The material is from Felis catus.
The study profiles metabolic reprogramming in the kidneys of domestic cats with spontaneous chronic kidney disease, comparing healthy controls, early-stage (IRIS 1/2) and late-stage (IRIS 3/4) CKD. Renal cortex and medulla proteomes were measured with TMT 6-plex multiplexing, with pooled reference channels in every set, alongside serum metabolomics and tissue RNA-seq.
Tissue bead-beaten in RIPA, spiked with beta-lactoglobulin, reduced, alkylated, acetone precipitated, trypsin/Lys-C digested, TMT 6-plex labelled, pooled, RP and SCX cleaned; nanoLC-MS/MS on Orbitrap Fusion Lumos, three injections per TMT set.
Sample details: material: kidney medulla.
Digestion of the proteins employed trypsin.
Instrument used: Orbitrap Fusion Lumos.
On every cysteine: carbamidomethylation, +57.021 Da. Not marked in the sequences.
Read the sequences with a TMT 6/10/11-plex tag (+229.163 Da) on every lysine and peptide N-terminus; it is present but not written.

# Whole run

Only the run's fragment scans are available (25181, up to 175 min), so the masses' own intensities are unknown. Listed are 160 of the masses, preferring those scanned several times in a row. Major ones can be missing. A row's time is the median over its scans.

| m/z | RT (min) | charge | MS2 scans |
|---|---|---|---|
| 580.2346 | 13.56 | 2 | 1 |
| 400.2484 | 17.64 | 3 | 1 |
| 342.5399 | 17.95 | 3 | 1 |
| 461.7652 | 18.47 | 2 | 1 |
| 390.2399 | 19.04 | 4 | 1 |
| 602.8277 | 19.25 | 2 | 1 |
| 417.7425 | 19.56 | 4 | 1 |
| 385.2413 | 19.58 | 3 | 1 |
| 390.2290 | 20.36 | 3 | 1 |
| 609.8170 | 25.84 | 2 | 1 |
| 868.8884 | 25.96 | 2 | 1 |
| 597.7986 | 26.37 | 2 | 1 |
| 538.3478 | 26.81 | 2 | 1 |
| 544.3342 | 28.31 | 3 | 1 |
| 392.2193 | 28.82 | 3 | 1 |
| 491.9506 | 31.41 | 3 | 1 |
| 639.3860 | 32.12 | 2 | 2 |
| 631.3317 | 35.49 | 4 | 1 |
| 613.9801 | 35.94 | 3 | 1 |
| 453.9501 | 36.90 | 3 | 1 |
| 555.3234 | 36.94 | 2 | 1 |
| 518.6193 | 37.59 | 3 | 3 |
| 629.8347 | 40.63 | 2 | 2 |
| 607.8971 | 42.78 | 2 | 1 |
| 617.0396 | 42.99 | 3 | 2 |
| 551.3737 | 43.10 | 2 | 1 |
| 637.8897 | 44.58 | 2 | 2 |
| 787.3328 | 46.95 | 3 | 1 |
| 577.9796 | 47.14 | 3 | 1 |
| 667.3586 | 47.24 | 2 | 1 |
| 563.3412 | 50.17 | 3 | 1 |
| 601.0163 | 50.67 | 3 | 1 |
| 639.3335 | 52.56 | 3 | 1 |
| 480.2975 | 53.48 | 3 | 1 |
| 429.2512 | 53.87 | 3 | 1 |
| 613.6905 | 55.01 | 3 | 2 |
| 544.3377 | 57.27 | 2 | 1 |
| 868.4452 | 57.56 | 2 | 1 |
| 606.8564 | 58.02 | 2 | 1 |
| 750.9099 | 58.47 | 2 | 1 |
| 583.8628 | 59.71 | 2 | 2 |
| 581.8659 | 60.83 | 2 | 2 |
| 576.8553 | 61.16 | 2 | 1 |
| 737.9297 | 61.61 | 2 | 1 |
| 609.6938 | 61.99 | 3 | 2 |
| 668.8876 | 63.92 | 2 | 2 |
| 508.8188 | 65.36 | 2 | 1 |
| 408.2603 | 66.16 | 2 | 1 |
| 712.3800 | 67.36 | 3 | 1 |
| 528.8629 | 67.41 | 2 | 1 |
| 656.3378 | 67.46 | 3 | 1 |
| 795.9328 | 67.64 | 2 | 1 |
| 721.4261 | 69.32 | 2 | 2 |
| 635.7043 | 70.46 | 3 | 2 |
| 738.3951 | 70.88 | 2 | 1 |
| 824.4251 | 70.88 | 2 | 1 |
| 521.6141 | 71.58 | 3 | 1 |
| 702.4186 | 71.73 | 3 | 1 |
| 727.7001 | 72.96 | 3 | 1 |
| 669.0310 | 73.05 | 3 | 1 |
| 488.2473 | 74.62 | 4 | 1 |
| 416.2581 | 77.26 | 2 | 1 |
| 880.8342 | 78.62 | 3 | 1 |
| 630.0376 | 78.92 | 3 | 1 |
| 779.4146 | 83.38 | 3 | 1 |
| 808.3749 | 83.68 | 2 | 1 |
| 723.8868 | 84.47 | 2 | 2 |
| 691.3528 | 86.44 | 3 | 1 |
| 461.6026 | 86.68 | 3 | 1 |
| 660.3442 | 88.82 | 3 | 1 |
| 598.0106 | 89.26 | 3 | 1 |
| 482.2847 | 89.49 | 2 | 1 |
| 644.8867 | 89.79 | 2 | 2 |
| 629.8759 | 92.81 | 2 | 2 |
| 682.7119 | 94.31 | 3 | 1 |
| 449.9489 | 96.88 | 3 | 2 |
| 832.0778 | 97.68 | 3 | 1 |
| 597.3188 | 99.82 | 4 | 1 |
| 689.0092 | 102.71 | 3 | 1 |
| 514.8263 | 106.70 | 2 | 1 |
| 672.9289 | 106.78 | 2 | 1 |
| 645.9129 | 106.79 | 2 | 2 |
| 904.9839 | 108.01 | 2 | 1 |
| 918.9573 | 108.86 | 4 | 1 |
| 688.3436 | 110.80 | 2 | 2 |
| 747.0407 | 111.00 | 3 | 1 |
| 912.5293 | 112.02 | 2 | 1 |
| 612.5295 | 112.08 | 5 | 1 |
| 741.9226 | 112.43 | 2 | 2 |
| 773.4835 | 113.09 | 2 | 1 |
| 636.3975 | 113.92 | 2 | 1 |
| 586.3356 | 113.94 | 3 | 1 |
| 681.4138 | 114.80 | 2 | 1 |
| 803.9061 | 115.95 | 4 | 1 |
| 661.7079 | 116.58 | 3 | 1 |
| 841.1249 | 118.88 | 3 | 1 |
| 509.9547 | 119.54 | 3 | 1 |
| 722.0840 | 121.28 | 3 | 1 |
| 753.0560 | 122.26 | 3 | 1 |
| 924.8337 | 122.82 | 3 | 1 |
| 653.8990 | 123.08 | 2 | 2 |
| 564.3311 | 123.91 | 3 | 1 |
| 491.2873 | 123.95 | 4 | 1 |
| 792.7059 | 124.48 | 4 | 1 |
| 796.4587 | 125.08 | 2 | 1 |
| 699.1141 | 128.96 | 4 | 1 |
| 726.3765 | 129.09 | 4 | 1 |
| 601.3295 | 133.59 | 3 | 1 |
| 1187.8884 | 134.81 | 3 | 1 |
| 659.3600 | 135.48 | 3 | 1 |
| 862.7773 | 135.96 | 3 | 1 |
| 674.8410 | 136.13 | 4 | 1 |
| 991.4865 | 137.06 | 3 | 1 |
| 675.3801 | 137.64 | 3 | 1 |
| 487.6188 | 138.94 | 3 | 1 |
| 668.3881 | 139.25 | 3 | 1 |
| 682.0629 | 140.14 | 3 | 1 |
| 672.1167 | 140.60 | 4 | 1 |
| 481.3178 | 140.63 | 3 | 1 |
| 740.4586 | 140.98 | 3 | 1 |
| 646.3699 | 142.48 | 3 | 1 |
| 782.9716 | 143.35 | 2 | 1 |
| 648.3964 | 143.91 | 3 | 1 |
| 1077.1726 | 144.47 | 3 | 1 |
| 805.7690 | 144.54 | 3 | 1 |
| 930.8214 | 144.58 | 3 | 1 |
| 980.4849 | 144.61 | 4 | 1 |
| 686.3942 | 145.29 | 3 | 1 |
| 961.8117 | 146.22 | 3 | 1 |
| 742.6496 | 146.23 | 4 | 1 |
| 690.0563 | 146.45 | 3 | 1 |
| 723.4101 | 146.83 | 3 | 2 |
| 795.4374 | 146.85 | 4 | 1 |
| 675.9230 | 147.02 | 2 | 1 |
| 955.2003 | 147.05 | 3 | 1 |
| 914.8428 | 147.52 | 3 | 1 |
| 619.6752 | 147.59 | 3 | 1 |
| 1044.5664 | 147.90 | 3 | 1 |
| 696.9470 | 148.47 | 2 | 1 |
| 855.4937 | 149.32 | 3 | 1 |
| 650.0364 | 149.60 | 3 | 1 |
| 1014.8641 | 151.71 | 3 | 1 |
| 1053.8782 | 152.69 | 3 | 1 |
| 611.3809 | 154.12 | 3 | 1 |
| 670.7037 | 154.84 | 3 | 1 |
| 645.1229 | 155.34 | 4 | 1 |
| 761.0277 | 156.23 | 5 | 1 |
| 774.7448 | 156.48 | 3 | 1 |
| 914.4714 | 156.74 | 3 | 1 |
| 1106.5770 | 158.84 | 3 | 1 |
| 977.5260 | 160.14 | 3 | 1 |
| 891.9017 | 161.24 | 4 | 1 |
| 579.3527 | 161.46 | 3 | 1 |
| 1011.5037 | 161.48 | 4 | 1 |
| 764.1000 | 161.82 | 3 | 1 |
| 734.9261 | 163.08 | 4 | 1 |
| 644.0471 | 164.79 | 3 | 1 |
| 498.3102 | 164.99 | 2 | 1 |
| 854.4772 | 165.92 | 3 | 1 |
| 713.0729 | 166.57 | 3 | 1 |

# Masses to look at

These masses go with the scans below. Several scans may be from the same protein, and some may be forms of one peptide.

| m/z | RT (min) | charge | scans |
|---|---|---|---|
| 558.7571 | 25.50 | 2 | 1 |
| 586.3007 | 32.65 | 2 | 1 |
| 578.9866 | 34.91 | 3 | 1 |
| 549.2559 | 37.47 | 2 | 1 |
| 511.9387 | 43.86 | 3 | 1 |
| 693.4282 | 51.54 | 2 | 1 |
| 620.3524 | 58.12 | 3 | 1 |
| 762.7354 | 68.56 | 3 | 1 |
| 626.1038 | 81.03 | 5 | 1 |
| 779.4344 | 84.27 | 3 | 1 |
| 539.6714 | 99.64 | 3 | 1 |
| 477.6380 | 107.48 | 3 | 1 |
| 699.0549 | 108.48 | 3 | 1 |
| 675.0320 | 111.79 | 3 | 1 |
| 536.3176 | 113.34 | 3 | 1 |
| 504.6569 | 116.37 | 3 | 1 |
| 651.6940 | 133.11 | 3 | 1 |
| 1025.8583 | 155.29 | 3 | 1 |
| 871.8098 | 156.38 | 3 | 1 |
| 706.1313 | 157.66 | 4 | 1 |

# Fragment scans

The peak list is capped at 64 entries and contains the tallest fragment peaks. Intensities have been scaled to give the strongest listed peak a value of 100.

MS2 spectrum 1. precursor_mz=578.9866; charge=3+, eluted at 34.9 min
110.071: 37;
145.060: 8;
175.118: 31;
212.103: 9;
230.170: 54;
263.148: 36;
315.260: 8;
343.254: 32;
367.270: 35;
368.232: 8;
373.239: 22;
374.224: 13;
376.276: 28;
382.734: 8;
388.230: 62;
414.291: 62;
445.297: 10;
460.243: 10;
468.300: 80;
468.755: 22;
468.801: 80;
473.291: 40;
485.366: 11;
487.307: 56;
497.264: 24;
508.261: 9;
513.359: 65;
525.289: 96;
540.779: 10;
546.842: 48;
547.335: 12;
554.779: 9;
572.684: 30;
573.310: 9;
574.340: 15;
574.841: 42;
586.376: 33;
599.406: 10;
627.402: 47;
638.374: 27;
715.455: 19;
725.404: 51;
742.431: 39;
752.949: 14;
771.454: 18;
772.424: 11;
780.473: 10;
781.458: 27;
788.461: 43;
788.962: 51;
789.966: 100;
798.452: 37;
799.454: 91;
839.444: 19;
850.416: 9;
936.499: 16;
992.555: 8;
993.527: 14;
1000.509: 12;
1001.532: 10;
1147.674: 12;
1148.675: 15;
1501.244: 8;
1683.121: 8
Sequences that fit:
#1 LAVNN[Deamidated]GPNSLHGGVR - 0.99
Identified fragments:
y5 525.289
b6 799.454
b3 513.359
b2 414.291
y4 388.230
intact tag 230.170
y7 725.404
b4 627.402
b5 742.431
imm(H) 110.071
y5^2 263.148
b1 343.254
y1 175.118
y6 638.374
y10^2 497.264
y9^2 468.755
y8 839.444
a6 771.454
y9 936.499
y10 993.527
a3 485.366
a4 599.406
y9-NH3^2 460.243
y5-NH3 508.261
y11^2 554.779
internal PN 212.103
parent-NH3^3 573.310
a1 315.260

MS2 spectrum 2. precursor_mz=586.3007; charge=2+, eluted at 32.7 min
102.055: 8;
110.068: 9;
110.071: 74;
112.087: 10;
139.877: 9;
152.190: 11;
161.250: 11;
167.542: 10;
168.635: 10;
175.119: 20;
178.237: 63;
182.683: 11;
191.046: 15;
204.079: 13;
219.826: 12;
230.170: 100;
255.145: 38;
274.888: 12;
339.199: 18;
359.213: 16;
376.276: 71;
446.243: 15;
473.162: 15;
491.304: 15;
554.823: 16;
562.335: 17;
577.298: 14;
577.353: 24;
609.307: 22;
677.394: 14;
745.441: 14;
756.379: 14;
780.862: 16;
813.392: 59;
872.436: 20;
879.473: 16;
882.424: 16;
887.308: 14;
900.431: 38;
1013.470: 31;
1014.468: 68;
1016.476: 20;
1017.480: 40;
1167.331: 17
Sequences that fit:
#1 ESYFGSPR - 0.99
Identified fragments:
intact tag 230.170
b5 813.392
b6 900.431
y2-NH3 255.145
b3 609.307
y1 175.119
a6 872.436
b1 359.213
b6-H2O 882.424
b2 446.243
b4 756.379
parent-H2O^2 577.298
imm(R-NH3) 112.087
imm(E) 102.055

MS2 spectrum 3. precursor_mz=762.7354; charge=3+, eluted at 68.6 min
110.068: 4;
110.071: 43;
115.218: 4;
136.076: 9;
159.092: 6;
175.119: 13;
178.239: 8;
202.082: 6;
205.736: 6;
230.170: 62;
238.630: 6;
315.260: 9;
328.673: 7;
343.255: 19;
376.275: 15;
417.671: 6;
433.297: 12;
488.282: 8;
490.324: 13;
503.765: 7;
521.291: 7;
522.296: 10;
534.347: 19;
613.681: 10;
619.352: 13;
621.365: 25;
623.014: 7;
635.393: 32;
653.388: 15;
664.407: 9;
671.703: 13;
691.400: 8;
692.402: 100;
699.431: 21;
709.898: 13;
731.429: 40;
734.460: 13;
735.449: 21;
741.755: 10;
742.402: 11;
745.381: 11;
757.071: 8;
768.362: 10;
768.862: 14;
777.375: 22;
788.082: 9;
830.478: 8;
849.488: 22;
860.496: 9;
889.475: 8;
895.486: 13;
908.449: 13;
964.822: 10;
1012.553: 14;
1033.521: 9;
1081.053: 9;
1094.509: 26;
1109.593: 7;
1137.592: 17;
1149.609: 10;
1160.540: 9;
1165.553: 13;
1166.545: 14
Sequences that fit:
#1 IFYNQQNHYDVTTGK - 0.99
Identified fragments:
intact tag 230.170
imm(H) 110.071
y4 635.393
y6 849.488
b1 343.255
y3 534.347
b7 1137.592
b3 653.388
y1 376.275
y7 1012.553
b10-NH3^2 iso1 768.862
b5 895.486
y5 734.460
b2 490.324
y2 433.297
b10-NH3^2 768.362
y8 1149.609
imm(Y) 136.076
a1 315.260
a7 1109.593

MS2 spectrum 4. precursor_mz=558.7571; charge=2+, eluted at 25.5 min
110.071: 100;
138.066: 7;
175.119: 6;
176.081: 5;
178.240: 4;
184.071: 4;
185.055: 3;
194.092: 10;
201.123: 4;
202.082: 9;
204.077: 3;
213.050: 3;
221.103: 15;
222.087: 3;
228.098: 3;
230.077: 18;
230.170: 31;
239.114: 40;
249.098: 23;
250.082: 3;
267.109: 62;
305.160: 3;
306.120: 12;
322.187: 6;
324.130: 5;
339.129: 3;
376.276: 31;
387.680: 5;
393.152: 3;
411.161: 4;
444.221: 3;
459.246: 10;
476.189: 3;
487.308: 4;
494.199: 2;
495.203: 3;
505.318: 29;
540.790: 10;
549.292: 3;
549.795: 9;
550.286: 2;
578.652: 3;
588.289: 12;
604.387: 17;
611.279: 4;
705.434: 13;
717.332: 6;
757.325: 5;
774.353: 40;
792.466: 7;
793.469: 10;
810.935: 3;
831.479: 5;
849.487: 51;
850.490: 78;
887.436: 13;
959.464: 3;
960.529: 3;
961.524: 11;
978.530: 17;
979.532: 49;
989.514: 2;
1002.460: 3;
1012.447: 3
Sequences that fit: unidentified

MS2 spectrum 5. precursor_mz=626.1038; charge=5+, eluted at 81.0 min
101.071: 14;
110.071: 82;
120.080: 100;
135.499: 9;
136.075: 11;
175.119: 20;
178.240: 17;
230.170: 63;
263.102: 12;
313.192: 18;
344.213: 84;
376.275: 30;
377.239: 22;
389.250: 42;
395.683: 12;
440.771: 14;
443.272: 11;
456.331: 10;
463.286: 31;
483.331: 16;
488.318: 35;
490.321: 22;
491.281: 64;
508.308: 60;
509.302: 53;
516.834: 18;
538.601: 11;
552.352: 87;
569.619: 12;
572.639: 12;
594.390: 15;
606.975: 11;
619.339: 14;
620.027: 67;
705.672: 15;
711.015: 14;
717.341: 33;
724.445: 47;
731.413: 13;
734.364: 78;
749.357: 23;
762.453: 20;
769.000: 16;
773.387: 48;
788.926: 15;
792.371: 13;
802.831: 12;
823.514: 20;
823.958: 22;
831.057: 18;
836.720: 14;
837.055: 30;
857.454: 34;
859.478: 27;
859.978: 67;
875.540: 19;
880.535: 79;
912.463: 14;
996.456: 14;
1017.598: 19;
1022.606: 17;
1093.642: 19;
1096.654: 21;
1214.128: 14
Sequences that fit:
#1 NFQDFDCQEHDIETTHGVVHVTIR - 0.99
Identified fragments:
imm(F) 120.080
b1 344.213
imm(H) 110.071
y8 880.535
b4 734.364
b2 491.281
intact tag 230.170
y9^2 509.302
y6 724.445
y3 389.250
y4 488.318
y15^2 857.454
b4-NH3 717.341
a2 463.286
y21^3 iso1 837.055
y19^3 749.357
y7 823.514
y1 175.119
y9 1017.598
y5^2 313.192
y14^2 788.926
b6 996.456
y21^3 836.720
y8^2 440.771
y18^3 711.015
imm(Q) 101.071
b3 619.339
y13^2 731.413
internal DF 263.102

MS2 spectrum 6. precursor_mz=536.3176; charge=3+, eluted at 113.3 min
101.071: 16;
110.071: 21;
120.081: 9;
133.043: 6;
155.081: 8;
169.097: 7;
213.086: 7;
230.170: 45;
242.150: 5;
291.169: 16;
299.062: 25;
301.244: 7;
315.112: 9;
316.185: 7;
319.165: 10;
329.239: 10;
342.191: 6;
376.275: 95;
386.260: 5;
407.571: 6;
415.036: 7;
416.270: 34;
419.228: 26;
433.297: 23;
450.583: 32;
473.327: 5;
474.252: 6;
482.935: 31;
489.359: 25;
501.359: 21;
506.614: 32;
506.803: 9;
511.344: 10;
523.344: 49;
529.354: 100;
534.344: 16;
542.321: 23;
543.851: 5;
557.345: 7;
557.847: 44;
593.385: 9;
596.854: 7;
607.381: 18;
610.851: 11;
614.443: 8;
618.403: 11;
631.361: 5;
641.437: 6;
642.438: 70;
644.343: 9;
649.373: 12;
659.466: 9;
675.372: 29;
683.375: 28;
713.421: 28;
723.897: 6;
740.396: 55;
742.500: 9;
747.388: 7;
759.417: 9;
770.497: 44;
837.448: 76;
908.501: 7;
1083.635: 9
Sequences that fit:
#1 VSIIQPGCFK - 0.99
Identified fragments:
b3 529.354
y1 376.275
y5 837.448
b4 642.438
y4 740.396
y2 523.344
intact tag 230.170
b5 770.497
b2 416.270
y3 683.375
y5^2 419.228
a3 501.359
imm(Q) 101.071
b3-H2O 511.344
b1 329.239
a5 742.500
internal PGC 315.112
imm(F) 120.081
a4 614.443
internal PG 155.081
a1 301.244
imm(C(cam)) 133.043
y3^2 342.191
internal IQ 242.150

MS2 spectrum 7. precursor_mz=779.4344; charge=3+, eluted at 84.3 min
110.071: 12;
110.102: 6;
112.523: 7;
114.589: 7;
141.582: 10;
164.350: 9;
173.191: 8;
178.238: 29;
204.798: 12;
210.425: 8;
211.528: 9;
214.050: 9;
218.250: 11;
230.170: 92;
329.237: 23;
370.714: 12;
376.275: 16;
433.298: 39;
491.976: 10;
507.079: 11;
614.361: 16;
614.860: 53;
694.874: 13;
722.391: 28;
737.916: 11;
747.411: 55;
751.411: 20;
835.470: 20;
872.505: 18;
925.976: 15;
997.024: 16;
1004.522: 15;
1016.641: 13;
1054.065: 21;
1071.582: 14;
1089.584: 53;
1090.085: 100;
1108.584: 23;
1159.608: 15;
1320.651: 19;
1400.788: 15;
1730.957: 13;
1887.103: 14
Sequences that fit:
#1 VGAMAKPDCIISSDGK - 0.99
Identified fragments:
intact tag 230.170
b8^2 614.860
y2 433.298
y5 722.391
b1 329.237
y8 1108.584
b10^2 751.411
y6 835.470
y10 1320.651
y1 376.275
y15^2 1004.522
b6 1016.641
y12-H2O 1730.957
b9^2 694.874

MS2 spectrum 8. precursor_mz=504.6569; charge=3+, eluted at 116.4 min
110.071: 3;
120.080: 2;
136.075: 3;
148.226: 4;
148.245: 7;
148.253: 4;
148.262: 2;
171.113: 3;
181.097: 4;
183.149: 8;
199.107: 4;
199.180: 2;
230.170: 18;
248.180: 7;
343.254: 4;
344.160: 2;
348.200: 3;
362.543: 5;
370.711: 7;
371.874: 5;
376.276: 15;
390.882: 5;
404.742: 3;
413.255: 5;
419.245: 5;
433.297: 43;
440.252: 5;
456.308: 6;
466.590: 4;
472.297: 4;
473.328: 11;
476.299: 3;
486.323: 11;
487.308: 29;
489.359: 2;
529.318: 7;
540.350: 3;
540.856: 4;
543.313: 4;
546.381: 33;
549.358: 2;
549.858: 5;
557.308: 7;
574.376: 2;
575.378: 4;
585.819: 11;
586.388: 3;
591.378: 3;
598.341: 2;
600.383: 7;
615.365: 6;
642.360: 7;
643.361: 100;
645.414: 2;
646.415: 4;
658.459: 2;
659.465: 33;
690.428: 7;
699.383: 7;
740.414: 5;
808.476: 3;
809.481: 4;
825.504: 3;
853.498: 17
Sequences that fit:
#1 LEGNPIILGK - 0.99
Identified fragments:
b4 643.361
y2 433.297
y3 546.381
y4 659.465
intact tag 230.170
b6 853.498
y1 376.276
b3 529.318
a4 615.365
b5 740.414
b2 472.297
b1 343.254
internal LG 171.113
a6 825.504

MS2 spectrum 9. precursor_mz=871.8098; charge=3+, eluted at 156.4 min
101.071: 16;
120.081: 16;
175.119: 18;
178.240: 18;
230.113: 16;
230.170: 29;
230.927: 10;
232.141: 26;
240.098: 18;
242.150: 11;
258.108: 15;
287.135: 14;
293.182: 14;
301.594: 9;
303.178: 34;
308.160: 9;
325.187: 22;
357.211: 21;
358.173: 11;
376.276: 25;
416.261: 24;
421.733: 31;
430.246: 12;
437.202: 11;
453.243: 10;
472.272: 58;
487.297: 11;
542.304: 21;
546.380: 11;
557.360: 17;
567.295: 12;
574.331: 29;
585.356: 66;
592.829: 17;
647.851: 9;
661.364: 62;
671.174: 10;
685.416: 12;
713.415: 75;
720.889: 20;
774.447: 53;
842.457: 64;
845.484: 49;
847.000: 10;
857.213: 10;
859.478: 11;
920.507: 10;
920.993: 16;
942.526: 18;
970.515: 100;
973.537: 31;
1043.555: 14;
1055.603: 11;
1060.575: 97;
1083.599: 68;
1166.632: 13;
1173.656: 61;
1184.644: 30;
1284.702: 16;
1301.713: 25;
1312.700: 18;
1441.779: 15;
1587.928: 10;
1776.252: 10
Sequences that fit:
#1 GGQLQEQLTQQLSQALSSAIAGR - 0.99
Identified fragments:
b7 970.515
y11 1060.575
b5 713.415
b8 1083.599
b4 585.356
b6 842.457
y7 661.364
y12 1173.656
b3 472.272
y8 774.447
y9 845.484
y3 303.178
y10 973.537
b9 1184.644
y6 574.331
intact tag 230.170
y2 232.141
y13 1301.713
y4 416.261
y1 175.119
internal QE-H2O 240.098
b10 1312.700
a7 942.526
a4 557.360
internal TQ 230.113
imm(Q) 101.071
y13-NH3 1284.702
internal QE 258.108
internal SQA 287.135
y11-NH3 1043.555
b9-H2O 1166.632
a5 685.416
internal TQQ 358.173
a8 1055.603
internal QL 242.150
y5 487.297

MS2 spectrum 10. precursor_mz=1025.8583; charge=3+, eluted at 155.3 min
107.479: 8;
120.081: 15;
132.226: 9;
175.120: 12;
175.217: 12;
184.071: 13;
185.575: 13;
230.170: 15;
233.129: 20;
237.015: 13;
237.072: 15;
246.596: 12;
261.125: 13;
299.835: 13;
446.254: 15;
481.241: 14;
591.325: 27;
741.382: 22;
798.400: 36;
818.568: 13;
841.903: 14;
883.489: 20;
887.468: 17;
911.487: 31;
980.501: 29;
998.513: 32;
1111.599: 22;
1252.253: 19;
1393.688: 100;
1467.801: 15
Sequences that fit:
#1 AYYNGISLFNNPVPYWEVQPATFR - 0.90
Identified fragments:
y11 1393.688
b5 798.400
b7 998.513
b6 911.487
b7-H2O 980.501
y5 591.325
b4 741.382
b8 1111.599
internal PY-CO 233.129
a6 883.489
imm(F) 120.081
intact tag 230.170
b2-H2O 446.254
internal PY 261.125
y1 175.120

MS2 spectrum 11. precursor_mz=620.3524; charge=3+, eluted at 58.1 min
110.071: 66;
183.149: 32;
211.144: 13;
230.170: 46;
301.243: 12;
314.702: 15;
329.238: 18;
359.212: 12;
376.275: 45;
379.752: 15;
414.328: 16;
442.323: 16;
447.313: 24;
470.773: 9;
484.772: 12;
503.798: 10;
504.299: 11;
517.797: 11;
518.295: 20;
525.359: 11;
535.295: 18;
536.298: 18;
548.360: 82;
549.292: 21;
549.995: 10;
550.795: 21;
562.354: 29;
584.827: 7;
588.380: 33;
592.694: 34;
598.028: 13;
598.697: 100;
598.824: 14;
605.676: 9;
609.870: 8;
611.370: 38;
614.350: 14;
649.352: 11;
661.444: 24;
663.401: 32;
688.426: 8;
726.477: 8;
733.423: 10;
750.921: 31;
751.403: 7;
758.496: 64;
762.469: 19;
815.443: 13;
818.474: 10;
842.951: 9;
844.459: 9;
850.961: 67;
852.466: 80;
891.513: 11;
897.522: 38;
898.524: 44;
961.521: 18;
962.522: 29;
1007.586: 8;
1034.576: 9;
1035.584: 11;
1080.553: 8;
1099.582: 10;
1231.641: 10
Sequences that fit:
#1 ELRPNEEVTWK - 0.99
Identified fragments:
intact tag 230.170
y1 376.275
b3-NH3 611.370
y3 663.401
y10^2 750.921
y2 562.354
b7^2 549.292
y4 762.469
b3^2 314.702
parent-H2O^3 614.350
b8^2 598.824
b6^2 484.772
b1 359.212
b9^2 649.352
y5 891.513
y8 1231.641
b7-NH3 1080.553
Further peaks fit a co-eluting peptide: VIM[Oxidation]VTGDHPITAK (3+, m/z 619.36): b2 442.323, y2 447.313, y3 548.360, y4 661.444, b4 688.426, y5 758.496, b7 961.521

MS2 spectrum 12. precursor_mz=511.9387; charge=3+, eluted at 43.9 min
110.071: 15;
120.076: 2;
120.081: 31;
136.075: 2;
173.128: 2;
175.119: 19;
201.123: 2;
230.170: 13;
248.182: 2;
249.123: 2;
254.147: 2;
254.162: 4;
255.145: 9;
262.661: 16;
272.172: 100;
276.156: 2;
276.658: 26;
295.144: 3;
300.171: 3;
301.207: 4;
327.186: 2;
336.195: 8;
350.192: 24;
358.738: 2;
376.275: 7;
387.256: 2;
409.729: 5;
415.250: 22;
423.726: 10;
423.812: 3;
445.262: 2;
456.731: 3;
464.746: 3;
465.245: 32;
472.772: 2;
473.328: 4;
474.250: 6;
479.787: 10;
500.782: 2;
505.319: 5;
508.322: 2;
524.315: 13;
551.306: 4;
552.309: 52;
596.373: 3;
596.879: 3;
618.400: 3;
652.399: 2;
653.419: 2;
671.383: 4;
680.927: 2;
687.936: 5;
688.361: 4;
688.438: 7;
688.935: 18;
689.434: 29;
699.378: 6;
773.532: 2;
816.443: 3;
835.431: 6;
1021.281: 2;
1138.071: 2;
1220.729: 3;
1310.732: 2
Sequences that fit:
#1 ANHFFTVTDPR - 0.99
Identified fragments:
y2 272.172
b3 552.309
b6-H2O^2 465.245
imm(F) 120.081
b3^2 276.658
b4^2 350.192
b2 415.250
y1 175.119
imm(H) 110.071
a3 524.315
intact tag 230.170
b5^2 423.726
y2-NH3 255.145
b6^2 474.250
y7 835.431
b4 699.378
y2-H2O 254.162
y6 688.361
a4 671.383
b1 301.207
internal FF 295.144
a2 387.256
internal TV-CO 173.128
internal TV 201.123
internal FT 249.123

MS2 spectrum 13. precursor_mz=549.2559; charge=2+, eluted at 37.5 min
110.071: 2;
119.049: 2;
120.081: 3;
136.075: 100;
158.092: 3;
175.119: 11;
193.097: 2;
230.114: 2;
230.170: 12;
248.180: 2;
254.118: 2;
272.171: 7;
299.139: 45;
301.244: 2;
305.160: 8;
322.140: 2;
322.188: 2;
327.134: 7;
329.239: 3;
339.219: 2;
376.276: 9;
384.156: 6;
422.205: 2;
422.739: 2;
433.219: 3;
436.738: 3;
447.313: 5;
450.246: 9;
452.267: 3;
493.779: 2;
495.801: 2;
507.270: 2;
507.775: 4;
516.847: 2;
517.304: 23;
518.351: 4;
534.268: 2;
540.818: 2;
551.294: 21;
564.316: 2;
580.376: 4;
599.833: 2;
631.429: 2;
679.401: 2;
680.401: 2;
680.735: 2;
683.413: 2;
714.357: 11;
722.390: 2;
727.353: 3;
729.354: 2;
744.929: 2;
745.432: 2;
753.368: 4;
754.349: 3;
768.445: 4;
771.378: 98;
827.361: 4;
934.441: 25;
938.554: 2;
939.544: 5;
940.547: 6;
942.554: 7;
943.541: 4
Sequences that fit: not identified

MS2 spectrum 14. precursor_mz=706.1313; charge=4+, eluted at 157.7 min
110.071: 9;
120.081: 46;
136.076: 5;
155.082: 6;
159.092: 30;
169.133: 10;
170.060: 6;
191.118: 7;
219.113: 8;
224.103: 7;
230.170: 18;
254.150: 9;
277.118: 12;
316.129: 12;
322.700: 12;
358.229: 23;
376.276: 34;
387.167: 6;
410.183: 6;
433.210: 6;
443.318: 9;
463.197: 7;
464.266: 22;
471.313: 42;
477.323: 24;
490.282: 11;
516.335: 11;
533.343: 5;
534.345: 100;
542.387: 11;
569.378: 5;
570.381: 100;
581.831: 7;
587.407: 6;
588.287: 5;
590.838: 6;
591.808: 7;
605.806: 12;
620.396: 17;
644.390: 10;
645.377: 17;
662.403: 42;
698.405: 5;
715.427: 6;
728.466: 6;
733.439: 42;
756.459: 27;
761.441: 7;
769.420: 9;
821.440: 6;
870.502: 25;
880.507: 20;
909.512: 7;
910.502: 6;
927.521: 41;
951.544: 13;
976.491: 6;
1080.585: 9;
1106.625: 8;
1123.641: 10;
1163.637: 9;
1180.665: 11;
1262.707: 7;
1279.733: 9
Sequences that fit:
#1 QIVWNGPVGVFEWEAFAQGTK - 0.99
Identified fragments:
b3 570.381
y3 534.345
imm(F) 120.081
b2 471.313
y4 662.403
y5 733.439
b6 927.521
y1 376.276
imm(W) 159.092
b4 756.459
b5 870.502
y2 477.323
b1 358.229
y6 880.507
intact tag 230.170
y4-NH3 645.377
y7 951.544
y4-H2O^2 322.700
internal EW 316.129
internal FE 277.118
y3-H2O 516.335
a3 542.387
b9 1180.665
y4-H2O 644.390
b8 1123.641
internal GPV 254.150
a2 443.318
b10 1279.733
y8 1080.585
b9-NH3 1163.637
b8-NH3 1106.625
internal AF 219.113
internal AF-CO 191.118
internal FEW 463.197
b10-NH3 1262.707
b6-H2O 909.512
a4 728.466
b6-NH3 910.502
y5-H2O 715.427
internal GP 155.082
internal GVFE 433.210
internal WEA 387.167

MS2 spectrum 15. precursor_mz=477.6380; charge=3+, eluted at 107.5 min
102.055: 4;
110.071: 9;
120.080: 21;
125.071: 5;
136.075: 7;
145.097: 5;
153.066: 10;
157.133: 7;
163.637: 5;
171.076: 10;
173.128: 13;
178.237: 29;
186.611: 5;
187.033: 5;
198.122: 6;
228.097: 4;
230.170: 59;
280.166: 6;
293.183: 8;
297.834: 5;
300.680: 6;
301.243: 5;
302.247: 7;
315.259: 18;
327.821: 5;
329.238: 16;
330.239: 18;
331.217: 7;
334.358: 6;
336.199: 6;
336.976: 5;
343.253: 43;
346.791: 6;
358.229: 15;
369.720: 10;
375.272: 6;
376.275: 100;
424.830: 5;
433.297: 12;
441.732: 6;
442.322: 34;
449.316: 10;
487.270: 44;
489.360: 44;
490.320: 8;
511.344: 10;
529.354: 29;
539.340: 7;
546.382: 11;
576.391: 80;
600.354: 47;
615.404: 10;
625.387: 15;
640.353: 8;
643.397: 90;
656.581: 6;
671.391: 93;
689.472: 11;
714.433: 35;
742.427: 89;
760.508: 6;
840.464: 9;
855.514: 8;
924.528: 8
Sequences that fit:
#1 QELAALSLK - 0.99
Identified fragments:
y1 376.275
b4 671.391
a4 643.397
b5 742.427
y3 576.391
intact tag 230.170
b3 600.354
y2 489.360
b2 487.270
a5 714.433
b1 358.229
y4 689.472
b7-H2O 924.528
b6 855.514
y5 760.508
imm(E) 102.055

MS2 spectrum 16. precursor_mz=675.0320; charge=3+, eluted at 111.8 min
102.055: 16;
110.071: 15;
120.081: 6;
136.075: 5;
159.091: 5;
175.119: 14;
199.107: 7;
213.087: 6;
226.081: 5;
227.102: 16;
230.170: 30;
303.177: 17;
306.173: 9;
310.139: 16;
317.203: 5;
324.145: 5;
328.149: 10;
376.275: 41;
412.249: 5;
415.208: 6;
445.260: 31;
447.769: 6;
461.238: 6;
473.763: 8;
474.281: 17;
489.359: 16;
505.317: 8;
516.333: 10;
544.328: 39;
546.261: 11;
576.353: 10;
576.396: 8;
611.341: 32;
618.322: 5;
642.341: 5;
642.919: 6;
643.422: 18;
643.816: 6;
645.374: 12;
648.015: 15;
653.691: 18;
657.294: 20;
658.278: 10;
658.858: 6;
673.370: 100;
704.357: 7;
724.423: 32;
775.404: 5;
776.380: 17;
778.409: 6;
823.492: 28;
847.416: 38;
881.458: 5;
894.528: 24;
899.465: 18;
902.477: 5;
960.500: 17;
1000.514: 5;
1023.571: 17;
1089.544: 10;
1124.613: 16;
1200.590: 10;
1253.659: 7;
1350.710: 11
Sequences that fit:
#1 SQVEPETEAVIHWIR - 0.99
Identified fragments:
b4 673.370
b3 544.328
y4 611.341
y5 724.423
b2 445.260
intact tag 230.170
y6 823.492
y7 894.528
b6 899.465
y8 1023.571
y3 474.281
internal EP 227.102
y9 1124.613
imm(E) 102.055
internal PET-H2O 310.139
imm(H) 110.071
y1 175.119
a4 645.374
y11 1350.710
a3 516.333
b9 1200.590
internal PET 328.149
y4^2 306.173
y10 1253.659
internal EP-CO 199.107
y7^2 447.769
b6-H2O 881.458
b1 317.203
y10-H2O^2 618.322
y6^2 412.249
b7 1000.514
imm(W) 159.091
internal HW 324.145
b12^2 775.404

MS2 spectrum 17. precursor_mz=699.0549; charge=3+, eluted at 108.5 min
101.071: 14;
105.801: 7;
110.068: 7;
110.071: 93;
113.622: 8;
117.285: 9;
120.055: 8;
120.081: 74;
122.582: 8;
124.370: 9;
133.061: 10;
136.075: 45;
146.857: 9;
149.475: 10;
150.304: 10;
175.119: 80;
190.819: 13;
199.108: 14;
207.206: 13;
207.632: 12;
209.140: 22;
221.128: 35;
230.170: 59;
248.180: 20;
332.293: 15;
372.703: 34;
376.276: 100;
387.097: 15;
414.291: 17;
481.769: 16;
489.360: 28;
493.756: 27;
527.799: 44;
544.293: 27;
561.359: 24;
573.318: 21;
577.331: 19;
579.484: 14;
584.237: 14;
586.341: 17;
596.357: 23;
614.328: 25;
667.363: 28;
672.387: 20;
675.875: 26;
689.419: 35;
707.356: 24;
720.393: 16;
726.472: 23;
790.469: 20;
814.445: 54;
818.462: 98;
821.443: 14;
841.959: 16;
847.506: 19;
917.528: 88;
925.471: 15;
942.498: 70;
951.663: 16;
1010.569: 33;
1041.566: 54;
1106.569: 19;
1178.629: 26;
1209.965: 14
Sequences that fit:
#1 AIFQEVHVQSLPQVDR - 0.99
Identified fragments:
b5 818.462
imm(H) 110.071
b6 917.528
y1 175.119
imm(F) 120.081
y8 942.498
intact tag 230.170
y7 814.445
y9 1041.566
b7^2 527.799
b4 689.419
b10-H2O^2 675.875
y10 1178.629
y5 614.328
b3 561.359
a5 790.469
b4-NH3 672.387
b8^2 577.331
b2 414.291
y8-NH3 925.471
imm(Q) 101.071

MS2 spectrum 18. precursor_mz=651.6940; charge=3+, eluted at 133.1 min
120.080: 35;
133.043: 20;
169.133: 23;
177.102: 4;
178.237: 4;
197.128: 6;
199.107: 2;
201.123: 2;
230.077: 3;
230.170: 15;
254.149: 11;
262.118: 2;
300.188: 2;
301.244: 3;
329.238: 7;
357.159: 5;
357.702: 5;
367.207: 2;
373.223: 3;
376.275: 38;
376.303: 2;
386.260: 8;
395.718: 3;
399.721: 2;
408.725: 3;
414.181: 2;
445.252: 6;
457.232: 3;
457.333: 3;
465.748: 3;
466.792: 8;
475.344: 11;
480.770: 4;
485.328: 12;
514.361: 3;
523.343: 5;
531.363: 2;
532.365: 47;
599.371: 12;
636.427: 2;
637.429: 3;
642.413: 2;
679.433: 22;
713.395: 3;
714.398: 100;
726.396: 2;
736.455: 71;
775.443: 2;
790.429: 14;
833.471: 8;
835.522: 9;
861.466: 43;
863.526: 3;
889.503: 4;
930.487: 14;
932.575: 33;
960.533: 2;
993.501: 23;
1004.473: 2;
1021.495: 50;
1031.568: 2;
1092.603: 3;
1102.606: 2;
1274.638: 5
Sequences that fit:
#1 VGVNDFCPVGFGVK - 0.99
Identified fragments:
b5 714.398
y5 736.455
b7 1021.495
y3 532.365
b6 861.466
y1 376.275
imm(F) 120.080
y7 932.575
internal PV-CO 169.133
a7 993.501
y4 679.433
imm(C(cam)) 133.043
intact tag 230.170
b3 485.328
b4 599.371
y2 475.344
internal PVG 254.149
y6 835.522
b2 386.260
a6 833.471
y7^2 466.792
b1 329.238
internal PV 197.128
internal CPV 357.159
b10 1274.638
a3 457.333
a1 301.244
internal ND 230.077
y8 1092.603
internal GFG 262.118
internal CPVG 414.181
b7-NH3 1004.473

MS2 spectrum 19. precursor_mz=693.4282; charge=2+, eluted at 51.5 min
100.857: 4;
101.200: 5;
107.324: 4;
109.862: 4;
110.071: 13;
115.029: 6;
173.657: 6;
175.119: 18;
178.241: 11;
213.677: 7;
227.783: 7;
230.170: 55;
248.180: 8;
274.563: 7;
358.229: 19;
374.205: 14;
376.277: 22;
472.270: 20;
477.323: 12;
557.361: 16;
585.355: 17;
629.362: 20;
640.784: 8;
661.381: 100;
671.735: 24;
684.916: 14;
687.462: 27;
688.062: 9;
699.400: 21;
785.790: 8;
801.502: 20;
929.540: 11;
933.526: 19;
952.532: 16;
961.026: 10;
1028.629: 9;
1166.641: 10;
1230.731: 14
Sequences that fit:
#1 QNINPLTK - 0.99
Identified fragments:
intact tag 230.170
y4 687.462
y1 376.277
b4 699.400
y5 801.502
b2 472.270
b1 358.229
b3 585.355
a3 557.361
parent-NH3^2 684.916
y2 477.323
y7 1028.629

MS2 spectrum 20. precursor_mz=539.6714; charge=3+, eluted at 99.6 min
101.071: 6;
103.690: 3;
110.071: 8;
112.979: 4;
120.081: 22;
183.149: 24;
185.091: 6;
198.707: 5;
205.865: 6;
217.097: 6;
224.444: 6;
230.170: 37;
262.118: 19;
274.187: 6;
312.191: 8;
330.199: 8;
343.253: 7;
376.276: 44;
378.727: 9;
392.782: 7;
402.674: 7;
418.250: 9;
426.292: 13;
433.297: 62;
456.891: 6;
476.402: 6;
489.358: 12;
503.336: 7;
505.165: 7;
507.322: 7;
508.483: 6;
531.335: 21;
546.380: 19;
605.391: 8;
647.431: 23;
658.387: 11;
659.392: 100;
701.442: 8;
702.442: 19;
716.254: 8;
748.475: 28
Sequences that fit:
#1 TSLQPITTLGK - 0.99
Identified fragments:
b4 659.392
y2 433.297
y1 376.276
intact tag 230.170
y5 748.475
y4 647.431
b3 531.335
y3 546.380
b2 418.250
internal PIT 312.191
a3 503.336
imm(Q) 101.071

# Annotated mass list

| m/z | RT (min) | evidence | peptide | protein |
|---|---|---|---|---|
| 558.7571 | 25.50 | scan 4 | not assigned | - |
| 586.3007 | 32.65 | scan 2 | ESYFGSPR | SUN2 |
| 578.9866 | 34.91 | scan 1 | LAVNN[Deamidated]GPNSLHGGVR | GALM |
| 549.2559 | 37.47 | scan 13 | not assigned | - |
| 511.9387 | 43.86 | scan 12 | ANHFFTVTDPR | SFXN1 |
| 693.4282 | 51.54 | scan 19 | QNINPLTK | AP3B1 |
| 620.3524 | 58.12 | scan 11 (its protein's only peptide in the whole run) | ELRPNEEVTWK | NDUFB1 (rests on one peptide) |
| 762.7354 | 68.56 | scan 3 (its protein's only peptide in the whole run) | IFYNQQNHYDVTTGK | ADIPOQ (rests on one peptide) |
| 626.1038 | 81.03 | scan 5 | NFQDFDCQEHDIETTHGVVHVTIR | NDRG3 |
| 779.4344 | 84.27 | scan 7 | VGAMAKPDCIISSDGK | Fatty acid binding protein 5 (A0ABI7W789) |
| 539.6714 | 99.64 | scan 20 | TSLQPITTLGK | PTK7 |
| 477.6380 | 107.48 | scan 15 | QELAALSLK | SUN2 |
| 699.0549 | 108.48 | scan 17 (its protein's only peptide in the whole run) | AIFQEVHVQSLPQVDR | MMS19 (rests on one peptide) |
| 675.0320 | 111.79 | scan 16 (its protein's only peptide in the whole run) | SQVEPETEAVIHWIR | ERLIN1 (rests on one peptide) |
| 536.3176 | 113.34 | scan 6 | VSIIQPGCFK | HSD11B2 |
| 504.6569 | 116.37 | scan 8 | LEGNPIILGK | OGN |
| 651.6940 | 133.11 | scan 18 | VGVNDFCPVGFGVK | ATP2B3 |
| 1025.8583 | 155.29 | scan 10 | AYYNGISLFNNPVPYWEVQPATFR | ATP2B3 |
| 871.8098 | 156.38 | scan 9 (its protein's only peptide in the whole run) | GGQLQEQLTQQLSQALSSAIAGR | EDC4 (rests on one peptide) |
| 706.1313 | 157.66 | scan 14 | QIVWNGPVGVFEWEAFAQGTK | PGK1 |

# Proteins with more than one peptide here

- Scans 2 and 15: 2 peptides of SUN domain-containing protein (SUN2, A0ABI7YQ98). These scans cover residues 97-104 and 449-457 of its 743 residues.
- Scans 10 and 18: 2 peptides of Biglycan (ATP2B3, A0ABI7VSF1). These scans cover residues 408-421 and 423-446 of its 461 residues.